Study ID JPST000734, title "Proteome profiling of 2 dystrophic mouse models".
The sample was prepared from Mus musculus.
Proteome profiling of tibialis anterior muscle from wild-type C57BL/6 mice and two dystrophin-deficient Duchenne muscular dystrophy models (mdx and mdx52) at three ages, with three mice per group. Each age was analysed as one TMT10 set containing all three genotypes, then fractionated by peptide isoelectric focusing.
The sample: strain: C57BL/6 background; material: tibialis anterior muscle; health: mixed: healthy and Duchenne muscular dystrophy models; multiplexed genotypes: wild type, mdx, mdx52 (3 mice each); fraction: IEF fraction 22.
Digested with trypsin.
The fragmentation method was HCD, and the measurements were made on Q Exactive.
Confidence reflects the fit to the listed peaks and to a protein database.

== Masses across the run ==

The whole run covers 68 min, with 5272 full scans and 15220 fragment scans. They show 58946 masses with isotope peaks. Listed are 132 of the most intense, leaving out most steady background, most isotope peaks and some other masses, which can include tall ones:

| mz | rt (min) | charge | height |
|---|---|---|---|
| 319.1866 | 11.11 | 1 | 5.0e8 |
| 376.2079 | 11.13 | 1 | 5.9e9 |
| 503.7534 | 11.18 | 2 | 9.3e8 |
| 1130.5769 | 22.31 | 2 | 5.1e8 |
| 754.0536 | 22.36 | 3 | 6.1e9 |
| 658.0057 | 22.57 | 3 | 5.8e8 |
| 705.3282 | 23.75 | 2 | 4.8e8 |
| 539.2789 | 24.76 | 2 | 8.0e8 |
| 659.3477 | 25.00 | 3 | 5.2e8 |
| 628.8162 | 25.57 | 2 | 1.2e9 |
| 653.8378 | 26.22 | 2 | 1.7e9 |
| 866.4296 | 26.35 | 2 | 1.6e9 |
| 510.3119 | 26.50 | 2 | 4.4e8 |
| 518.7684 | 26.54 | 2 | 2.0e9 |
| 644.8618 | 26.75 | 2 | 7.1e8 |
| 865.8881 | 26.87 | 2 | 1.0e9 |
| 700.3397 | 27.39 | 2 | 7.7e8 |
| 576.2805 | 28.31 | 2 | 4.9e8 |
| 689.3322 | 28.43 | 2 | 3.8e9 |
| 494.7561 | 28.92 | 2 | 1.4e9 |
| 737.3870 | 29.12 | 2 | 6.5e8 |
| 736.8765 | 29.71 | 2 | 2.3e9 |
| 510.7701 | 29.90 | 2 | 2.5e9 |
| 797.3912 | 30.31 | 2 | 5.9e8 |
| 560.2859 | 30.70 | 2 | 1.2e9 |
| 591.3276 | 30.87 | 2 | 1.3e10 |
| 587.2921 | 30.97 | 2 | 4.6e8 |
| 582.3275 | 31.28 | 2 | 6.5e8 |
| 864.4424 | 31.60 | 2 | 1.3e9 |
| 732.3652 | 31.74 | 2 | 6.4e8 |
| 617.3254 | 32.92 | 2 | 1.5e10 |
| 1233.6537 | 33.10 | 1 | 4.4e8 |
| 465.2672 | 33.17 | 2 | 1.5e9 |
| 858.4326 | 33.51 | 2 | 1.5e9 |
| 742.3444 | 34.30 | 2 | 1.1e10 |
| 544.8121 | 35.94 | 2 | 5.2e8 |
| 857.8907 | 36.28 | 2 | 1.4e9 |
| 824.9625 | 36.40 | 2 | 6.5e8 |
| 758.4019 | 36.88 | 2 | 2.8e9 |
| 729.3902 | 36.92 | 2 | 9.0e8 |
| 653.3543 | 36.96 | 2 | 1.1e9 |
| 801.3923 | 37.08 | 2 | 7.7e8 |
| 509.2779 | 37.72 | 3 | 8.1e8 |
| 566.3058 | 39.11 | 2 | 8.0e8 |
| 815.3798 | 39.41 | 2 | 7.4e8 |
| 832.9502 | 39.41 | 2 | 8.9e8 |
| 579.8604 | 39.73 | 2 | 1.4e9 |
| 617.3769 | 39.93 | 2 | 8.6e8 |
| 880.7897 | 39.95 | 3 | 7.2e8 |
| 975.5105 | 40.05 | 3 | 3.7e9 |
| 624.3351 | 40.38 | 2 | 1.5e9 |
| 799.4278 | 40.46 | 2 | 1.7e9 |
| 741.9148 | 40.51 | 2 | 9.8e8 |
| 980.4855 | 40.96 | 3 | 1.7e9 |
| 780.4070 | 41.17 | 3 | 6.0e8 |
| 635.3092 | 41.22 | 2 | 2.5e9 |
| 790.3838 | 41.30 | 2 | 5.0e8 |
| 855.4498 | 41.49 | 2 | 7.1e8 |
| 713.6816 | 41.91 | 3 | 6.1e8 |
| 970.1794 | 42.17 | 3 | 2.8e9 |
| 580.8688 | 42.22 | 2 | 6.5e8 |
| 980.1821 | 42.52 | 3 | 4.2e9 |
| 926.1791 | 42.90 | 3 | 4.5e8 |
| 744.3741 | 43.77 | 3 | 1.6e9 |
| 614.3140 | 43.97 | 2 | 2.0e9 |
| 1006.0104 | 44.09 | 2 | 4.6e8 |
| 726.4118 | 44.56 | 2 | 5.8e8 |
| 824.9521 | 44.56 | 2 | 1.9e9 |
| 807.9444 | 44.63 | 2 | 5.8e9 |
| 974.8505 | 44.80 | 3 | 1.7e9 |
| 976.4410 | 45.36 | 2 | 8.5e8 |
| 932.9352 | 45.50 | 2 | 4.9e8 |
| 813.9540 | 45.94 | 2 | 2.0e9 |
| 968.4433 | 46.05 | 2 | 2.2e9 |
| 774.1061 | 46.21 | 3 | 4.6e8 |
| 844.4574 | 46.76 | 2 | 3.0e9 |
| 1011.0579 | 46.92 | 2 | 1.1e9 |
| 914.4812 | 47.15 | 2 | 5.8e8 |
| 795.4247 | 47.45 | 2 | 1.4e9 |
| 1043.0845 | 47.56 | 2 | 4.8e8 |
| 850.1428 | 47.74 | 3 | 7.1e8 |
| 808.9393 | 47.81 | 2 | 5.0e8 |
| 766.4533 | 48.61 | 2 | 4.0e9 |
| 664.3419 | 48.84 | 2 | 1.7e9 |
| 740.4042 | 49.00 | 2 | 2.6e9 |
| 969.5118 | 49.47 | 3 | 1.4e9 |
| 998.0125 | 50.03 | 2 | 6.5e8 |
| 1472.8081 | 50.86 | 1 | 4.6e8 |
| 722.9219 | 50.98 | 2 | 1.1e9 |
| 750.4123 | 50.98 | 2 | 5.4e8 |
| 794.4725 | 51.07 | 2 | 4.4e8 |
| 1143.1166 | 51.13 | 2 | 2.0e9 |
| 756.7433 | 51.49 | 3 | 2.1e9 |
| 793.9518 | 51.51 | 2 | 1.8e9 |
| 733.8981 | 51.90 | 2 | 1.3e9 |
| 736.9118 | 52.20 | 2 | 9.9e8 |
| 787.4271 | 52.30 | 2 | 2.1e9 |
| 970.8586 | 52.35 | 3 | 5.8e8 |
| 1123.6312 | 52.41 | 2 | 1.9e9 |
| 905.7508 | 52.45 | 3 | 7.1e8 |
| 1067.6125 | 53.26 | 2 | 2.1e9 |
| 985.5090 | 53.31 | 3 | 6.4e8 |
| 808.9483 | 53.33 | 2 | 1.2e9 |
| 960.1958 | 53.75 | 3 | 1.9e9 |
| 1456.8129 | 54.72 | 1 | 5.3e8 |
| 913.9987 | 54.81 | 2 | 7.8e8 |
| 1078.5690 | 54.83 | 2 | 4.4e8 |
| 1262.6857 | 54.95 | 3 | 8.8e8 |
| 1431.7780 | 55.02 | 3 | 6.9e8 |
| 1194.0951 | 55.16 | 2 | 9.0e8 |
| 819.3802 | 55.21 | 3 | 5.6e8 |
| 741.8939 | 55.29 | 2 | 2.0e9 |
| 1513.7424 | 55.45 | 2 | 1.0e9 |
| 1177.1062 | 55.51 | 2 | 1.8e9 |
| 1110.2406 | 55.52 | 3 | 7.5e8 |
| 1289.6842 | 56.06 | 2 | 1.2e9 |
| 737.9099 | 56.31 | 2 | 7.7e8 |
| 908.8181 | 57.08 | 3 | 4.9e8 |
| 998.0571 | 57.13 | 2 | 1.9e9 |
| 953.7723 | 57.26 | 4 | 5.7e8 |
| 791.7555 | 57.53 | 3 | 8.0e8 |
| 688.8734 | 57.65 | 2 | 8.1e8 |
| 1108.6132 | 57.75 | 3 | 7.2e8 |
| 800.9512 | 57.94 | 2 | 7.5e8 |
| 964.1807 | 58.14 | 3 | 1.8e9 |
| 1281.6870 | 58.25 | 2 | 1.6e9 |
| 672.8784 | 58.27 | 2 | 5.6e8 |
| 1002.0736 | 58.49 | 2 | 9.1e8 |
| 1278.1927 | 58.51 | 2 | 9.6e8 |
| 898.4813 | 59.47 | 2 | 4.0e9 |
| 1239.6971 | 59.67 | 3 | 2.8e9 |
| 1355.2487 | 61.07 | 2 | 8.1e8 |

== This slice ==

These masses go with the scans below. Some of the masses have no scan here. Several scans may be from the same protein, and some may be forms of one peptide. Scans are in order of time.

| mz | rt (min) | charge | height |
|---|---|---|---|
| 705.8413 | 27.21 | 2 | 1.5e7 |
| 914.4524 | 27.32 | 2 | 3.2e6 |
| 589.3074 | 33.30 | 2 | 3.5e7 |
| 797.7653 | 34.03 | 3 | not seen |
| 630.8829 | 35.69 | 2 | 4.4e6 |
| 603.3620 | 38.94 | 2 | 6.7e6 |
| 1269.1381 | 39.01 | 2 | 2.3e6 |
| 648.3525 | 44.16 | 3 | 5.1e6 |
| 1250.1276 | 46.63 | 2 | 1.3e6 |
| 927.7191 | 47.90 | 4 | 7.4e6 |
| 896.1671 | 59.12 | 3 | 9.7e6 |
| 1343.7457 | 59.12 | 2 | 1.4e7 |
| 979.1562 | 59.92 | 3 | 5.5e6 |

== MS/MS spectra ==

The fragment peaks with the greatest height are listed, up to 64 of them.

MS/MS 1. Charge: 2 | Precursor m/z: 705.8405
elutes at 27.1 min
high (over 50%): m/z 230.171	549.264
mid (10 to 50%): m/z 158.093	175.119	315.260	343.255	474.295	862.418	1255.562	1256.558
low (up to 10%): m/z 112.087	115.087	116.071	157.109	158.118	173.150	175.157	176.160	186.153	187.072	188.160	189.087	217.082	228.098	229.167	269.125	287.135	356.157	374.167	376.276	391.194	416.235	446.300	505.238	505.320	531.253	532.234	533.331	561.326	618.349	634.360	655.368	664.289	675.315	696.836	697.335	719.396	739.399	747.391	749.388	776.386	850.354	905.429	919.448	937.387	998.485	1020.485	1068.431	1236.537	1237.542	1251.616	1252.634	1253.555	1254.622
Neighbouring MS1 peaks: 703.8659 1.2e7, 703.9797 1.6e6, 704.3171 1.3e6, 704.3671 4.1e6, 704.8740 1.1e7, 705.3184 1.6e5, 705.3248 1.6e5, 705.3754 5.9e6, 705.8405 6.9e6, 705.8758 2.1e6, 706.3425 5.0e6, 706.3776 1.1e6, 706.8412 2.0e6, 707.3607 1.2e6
Peptide call: (tmt)-LMSGEDGTSER
ID confidence: 0.99
Peak labels: 175.119 y1; 391.194 y3; 549.264 y5; 664.289 y6; 850.354 y8; 937.387 y9; 1068.431 y10; 343.255 b1; 474.295 b2; 561.326 b3; 618.349 b4; 747.391 b5; 862.418 b6; 919.448 b7; 1020.485 b8; 157.109 y1-H2O; 158.093 y1-NH3; 287.135 y2-NH3; 374.167 y3-NH3; 531.253 y5-H2O; 532.234 y5-NH3; 315.260 a1; 446.300 a2; 533.331 a3; 719.396 a5; 696.836 prec-H2O++; 187.072 internal GE; 189.087 internal TS; 217.082 internal SE; 112.087 immonium R-NH3; 230.171 cleaved tag; 697.335 prec-H2O++ isotope

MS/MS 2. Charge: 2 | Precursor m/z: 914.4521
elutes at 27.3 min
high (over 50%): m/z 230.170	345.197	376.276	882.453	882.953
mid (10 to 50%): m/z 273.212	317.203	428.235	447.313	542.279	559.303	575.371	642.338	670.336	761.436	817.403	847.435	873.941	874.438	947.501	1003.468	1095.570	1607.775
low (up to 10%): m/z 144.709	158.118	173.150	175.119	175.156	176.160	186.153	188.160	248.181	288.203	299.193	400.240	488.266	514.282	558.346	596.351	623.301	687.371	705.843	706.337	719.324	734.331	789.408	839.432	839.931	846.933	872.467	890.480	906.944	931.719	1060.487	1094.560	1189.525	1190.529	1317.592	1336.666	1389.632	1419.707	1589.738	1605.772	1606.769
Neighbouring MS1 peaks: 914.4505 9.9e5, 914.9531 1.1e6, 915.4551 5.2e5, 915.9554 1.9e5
Peptide call: (tmt)-DM(ox)NQFGEGEQAK(tmt)
ID confidence: 0.99
Peak labels: 376.276 y1; 447.313 y2; 575.371 y3; 761.436 y5; 890.480 y6; 947.501 y7; 1094.560 y8; 1336.666 y10; 345.197 b1; 734.331 b4; 558.346 y3-NH3; 872.467 y6-H2O; 1419.707 y11-CH4SO; 428.235 b2-CH4SO; 542.279 b3-CH4SO; 670.336 b4-CH4SO; 817.403 b5-CH4SO; 1003.468 b7-CH4SO; 1060.487 b8-CH4SO; 1189.525 b9-CH4SO; 1317.592 b10-CH4SO; 317.203 a1; 706.337 a4; 882.453 prec-CH4SO++; 230.170 cleaved tag; 882.953 prec-CH4SO++ isotope

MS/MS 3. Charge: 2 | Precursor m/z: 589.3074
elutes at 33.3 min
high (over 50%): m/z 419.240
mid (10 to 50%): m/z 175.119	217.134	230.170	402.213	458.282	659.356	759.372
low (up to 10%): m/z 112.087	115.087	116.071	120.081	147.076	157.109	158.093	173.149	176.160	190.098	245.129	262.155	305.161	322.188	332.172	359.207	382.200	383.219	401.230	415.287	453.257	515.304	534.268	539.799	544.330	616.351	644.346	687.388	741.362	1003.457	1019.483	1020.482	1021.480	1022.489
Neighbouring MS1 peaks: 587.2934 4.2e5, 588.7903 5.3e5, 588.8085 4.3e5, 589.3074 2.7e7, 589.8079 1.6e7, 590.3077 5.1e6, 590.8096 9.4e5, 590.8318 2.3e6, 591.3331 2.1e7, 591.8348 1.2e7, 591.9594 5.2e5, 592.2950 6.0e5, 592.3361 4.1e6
Peptide call: (tmt)-K(succ)GEDPFR
ID confidence: 0.90
Peak labels: 175.119 y1; 322.188 y2; 419.240 y3; 534.268 y4; 458.282 b1; 515.304 b2; 644.346 b3; 759.372 b4; 157.109 y1-H2O; 158.093 y1-NH3; 305.161 y2-NH3; 401.230 y3-H2O; 402.213 y3-NH3; 741.362 b4-H2O; 616.351 a3; 217.134 internal PF-CO; 245.129 internal PF; 112.087 immonium R-NH3; 120.081 immonium F; 230.170 cleaved tag

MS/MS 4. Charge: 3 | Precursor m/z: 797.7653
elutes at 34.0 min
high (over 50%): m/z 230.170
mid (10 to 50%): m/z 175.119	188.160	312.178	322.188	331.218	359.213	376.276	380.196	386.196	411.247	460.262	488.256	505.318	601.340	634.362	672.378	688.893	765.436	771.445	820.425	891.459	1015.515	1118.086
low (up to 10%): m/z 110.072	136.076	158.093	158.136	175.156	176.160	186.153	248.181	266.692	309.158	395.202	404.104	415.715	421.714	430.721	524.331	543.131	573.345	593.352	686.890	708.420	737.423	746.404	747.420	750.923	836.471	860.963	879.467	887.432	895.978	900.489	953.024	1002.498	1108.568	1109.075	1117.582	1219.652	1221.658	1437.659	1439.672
Peptide call: (tmt)-EELAVEDK(tmt)QAGEEEK(tmt)
ID confidence: 0.99
Peak labels: 376.276 y1; 505.318 y2; 634.362 y3; 820.425 y5; 891.459 y6; 688.893 y8++; 746.404 y9++; 895.978 y12++; 359.213 b1; 488.256 b2; 601.340 b3; 672.378 b4; 771.445 b5; 900.489 b6; 1015.515 b7; 686.890 b8++; 750.923 b9++; 879.467 b12++; 1002.498 y7-NH3; 331.218 a1; 460.262 a2; 573.345 a3; 230.170 cleaved tag

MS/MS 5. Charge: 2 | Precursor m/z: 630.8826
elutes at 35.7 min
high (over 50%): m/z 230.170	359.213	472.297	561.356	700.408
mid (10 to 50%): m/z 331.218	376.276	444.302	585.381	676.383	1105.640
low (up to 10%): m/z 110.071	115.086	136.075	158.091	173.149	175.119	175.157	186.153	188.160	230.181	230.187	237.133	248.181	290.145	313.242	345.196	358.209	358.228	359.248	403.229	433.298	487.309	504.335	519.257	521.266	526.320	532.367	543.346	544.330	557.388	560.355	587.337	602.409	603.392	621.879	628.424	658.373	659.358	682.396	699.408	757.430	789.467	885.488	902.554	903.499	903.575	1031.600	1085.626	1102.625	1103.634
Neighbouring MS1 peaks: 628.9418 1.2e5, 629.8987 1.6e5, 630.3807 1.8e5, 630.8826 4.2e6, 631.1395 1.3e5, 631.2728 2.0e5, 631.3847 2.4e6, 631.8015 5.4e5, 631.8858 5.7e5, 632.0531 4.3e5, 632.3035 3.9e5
Peptide call: (tmt)-ELK(succ)AGGK(tmt)
ID confidence: 0.50
Other contenders: (tmt)-ELK(succ)GAGK(tmt) - 0.40
Peak labels, taking the likeliest candidate: 376.276 y1; 433.298 y2; 561.356 y4; 789.467 y5; 902.554 y6; 359.213 b1; 472.297 b2; 700.408 b3; 885.488 b6; 359.248 y1-NH3; 543.346 y4-H2O; 544.330 y4-NH3; 682.396 b3-H2O; 331.218 a1; 444.302 a2; 621.879 prec-H2O++; 230.170 cleaved tag

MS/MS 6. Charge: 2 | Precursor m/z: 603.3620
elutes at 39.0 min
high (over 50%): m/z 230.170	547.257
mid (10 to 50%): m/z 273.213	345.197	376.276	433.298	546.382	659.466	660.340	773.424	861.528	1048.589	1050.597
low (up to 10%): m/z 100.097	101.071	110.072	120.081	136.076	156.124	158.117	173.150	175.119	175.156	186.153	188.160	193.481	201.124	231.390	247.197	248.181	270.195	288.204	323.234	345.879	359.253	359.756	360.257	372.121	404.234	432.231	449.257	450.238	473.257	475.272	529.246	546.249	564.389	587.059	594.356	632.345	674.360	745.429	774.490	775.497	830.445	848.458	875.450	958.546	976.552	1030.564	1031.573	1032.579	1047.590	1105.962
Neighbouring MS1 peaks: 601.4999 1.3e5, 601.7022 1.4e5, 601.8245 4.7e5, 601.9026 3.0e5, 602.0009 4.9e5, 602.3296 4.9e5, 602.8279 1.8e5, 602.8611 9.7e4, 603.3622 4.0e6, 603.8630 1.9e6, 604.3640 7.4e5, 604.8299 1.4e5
Peptide call: (tmt)-DSDILGK(tmt)
ID confidence: 0.99
Peak labels: 376.276 y1; 433.298 y2; 546.382 y3; 659.466 y4; 774.490 y5; 861.528 y6; 345.197 b1; 432.231 b2; 547.257 b3; 660.340 b4; 773.424 b5; 830.445 b6; 359.253 y1-NH3; 529.246 b3-H2O; 404.234 a2; 632.345 a4; 745.429 a5; 594.356 prec-H2O++; 230.170 cleaved tag

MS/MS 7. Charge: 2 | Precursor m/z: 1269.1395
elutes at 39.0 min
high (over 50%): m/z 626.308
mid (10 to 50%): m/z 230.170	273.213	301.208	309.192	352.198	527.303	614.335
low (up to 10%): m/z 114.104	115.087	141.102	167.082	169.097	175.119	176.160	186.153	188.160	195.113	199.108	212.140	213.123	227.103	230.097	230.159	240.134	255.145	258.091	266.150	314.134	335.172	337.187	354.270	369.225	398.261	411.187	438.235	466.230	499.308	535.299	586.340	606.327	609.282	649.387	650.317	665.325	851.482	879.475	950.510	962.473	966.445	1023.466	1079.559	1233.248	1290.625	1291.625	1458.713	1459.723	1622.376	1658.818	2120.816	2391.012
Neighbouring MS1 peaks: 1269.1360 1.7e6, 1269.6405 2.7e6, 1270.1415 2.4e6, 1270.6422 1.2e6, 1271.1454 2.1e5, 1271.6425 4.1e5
Peptide call: (tmt)-APESPPAAEPAPAVGPAGDPC(cam)PPR
ID confidence: 0.99
Peak labels: 175.119 y1; 369.225 y3; 626.308 y5; 966.445 y9; 1023.466 y10; 1290.625 y13; 1458.713 y15; 962.473 y20++; 301.208 b1; 398.261 b2; 527.303 b3; 614.335 b4; 879.475 b7; 950.510 b8; 1079.559 b9; 255.145 y2-NH3; 352.198 y3-NH3; 609.282 y5-NH3; 273.213 a1; 499.308 a3; 586.340 a4; 851.482 a7; 141.102 internal PA-CO; 169.097 internal PA; 195.113 internal PP; 199.108 internal PE-CO; 227.103 internal PE; 230.097 internal PC(cam)-CO; 240.134 internal PAA; 258.091 internal PC(cam); 266.150 internal PPA; 314.134 internal PES; 337.187 internal PPAA; 411.187 internal PESP; 466.230 internal PPAAE; 230.170 cleaved tag; 1291.625 y13 isotope; 1459.723 y15 isotope

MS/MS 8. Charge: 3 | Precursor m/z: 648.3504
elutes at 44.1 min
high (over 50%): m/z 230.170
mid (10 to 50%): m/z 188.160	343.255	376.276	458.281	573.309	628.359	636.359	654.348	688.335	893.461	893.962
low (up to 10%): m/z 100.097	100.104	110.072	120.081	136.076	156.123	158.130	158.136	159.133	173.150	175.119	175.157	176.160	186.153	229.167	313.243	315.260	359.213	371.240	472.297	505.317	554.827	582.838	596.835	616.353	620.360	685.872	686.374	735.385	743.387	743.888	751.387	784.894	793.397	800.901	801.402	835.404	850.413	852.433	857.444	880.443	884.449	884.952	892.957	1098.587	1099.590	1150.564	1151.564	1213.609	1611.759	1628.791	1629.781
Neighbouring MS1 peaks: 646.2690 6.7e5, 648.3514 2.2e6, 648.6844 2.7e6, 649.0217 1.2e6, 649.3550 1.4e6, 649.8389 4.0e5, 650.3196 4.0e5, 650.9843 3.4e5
Peptide call: (tmt)-LDDDFK(tmt)DMEK(tmt)
ID confidence: 0.99
Peak labels: 376.276 y1; 505.317 y2; 636.359 y3; 751.387 y4; 554.827 y5++; 628.359 y6++; 685.872 y7++; 743.387 y8++; 800.901 y9++; 343.255 b1; 458.281 b2; 573.309 b3; 688.335 b4; 835.404 b5; 596.835 b6++; 654.348 b7++; 315.260 a1; 620.360 internal DFK(tmt); 735.385 internal DDFK(tmt); 120.081 immonium F; 230.170 cleaved tag; 686.374 y7++ isotope; 743.888 y8++ isotope; 801.402 y9++ isotope

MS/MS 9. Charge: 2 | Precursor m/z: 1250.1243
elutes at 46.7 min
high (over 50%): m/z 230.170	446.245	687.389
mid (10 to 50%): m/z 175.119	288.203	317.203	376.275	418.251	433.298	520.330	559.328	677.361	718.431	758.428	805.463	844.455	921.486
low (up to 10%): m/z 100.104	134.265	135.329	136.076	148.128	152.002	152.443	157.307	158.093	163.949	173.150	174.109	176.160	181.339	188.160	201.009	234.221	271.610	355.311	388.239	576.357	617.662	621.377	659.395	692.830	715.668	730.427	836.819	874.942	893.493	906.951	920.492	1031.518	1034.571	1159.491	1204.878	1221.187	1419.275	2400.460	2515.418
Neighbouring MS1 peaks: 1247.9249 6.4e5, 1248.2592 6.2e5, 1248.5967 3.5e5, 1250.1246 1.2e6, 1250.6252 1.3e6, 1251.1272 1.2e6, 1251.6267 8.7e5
Peptide call: (tmt)-SELQAYIEQC(cam)QDSPTSGK(tmt)
ID confidence: 0.99
Peak labels: 376.275 y1; 433.298 y2; 520.330 y3; 621.377 y4; 718.431 y5; 805.463 y6; 920.492 y7; 317.203 b1; 446.245 b2; 559.328 b3; 687.389 b4; 758.428 b5; 921.486 b6; 1034.571 b7; 1031.518 y8-NH3; 418.251 a2; 659.395 a4; 730.427 a5; 893.493 a6; 136.076 immonium Y; 230.170 cleaved tag

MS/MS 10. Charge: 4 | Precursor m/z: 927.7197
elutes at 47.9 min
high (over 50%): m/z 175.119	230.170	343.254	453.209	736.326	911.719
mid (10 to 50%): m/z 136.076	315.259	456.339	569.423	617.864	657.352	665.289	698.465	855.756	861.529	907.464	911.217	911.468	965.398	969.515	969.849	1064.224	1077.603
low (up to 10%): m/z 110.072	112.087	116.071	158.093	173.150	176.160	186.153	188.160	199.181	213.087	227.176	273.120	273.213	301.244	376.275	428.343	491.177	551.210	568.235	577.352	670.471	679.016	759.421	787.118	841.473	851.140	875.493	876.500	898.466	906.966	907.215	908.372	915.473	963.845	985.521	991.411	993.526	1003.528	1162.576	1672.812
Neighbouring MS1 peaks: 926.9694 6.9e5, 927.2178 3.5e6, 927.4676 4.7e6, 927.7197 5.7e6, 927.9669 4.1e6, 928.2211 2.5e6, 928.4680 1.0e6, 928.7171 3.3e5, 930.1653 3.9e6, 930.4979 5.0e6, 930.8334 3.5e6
Peptide call: (tmt)-LLLEYTDTSYEDK(tmt)K(tmt)YTM(ox)GDAPDYDR with an M+2 precursor
ID confidence: 0.99
Peak labels: 175.119 y1; 453.209 y3; 568.235 y4; 665.289 y5; 736.326 y6; 908.372 y8; 343.254 b1; 456.339 b2; 569.423 b3; 698.465 b4; 861.529 b5; 1077.603 b7; 1672.812 b12; 158.093 y1-NH3; 273.120 y2-NH3; 551.210 y4-NH3; 991.411 y9-CH4SO; 315.259 a1; 428.343 a2; 670.471 a4; 911.217 prec-CH4SO++++; 199.181 internal LL-CO; 213.087 internal PD; 227.176 internal LL; 491.177 internal PDYD; 112.087 immonium R-NH3; 136.076 immonium Y; 230.170 cleaved tag; 911.468 prec-CH4SO++++ isotope; 911.719 prec-CH4SO++++ 2nd isotope

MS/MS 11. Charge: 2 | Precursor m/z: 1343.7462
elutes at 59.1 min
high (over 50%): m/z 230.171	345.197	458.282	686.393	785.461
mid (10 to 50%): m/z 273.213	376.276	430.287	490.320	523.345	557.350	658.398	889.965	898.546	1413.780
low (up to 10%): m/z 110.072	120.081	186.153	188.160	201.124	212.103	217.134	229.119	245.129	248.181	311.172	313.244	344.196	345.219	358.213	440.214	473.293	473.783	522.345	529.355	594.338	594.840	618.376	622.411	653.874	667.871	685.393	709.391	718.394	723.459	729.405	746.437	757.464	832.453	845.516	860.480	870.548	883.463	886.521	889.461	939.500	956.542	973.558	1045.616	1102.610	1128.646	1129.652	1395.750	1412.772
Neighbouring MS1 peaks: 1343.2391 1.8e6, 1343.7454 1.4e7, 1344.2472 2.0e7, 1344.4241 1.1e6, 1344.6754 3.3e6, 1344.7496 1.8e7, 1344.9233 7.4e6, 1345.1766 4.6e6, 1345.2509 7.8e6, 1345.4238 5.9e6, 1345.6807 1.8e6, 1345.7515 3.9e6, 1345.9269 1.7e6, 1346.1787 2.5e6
Peptide call: (tmt)-DIVEVLFTQPNVELNQQNK(tmt)
ID confidence: 0.99
Peak labels: 376.276 y1; 490.320 y2; 618.376 y3; 746.437 y4; 860.480 y5; 973.558 y6; 1102.610 y7; 1412.772 y10; 345.197 b1; 458.282 b2; 557.350 b3; 686.393 b4; 785.461 b5; 898.546 b6; 1045.616 b7; 473.293 y2-NH3; 729.405 y4-NH3; 956.542 y6-NH3; 1395.750 y10-NH3; 1128.646 b8-H2O; 430.287 a2; 529.355 a3; 658.398 a4; 757.464 a5; 870.548 a6; 201.124 internal VE-CO; 212.103 internal PN; 229.119 internal VE; 311.172 internal PNV; 440.214 internal PNVE; 120.081 immonium F; 230.171 cleaved tag; 1129.652 b8-H2O isotope; 1413.780 y10 isotope

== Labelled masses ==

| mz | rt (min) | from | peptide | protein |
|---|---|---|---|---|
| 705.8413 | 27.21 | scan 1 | (tmt)-LMSGEDGTSER | Limch1 |
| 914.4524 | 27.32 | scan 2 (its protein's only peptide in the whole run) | (tmt)-DM(ox)NQFGEGEQAK(tmt) | Hdlbp (rests on one peptide) |
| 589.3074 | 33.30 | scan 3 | (tmt)-K(succ)GEDPFR | Ampd1 |
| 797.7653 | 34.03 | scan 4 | (tmt)-EELAVEDK(tmt)QAGEEEK(tmt) | Abcf1 |
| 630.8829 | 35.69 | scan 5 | (tmt)-ELK(succ)AGGK(tmt) (uncertain) | Abcf1, if the peptide is right |
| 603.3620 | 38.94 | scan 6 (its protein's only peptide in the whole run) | (tmt)-DSDILGK(tmt) | Hspe1 (rests on one peptide) |
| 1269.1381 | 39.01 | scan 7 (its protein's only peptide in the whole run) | (tmt)-APESPPAAEPAPAVGPAGDPC(cam)PPR | Polr2m (rests on one peptide) |
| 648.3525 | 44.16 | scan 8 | (tmt)-LDDDFK(tmt)DMEK(tmt) | Sh3gl1 |
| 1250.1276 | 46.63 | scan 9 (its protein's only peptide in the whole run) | (tmt)-SELQAYIEQC(cam)QDSPTSGK(tmt) | Mcoln1 (rests on one peptide) |
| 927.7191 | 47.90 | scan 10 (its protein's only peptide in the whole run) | (tmt)-LLLEYTDTSYEDK(tmt)K(tmt)YTM(ox)GDAPDYDR with an M+2 precursor | Gstm2 (rests on one peptide) |
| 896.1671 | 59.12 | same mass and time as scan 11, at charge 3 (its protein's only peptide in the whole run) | (tmt)-DIVEVLFTQPNVELNQQNK(tmt) | Ostf1 (rests on one peptide) |
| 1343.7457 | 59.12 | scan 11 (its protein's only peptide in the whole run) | (tmt)-DIVEVLFTQPNVELNQQNK(tmt) | Ostf1 (rests on one peptide) |
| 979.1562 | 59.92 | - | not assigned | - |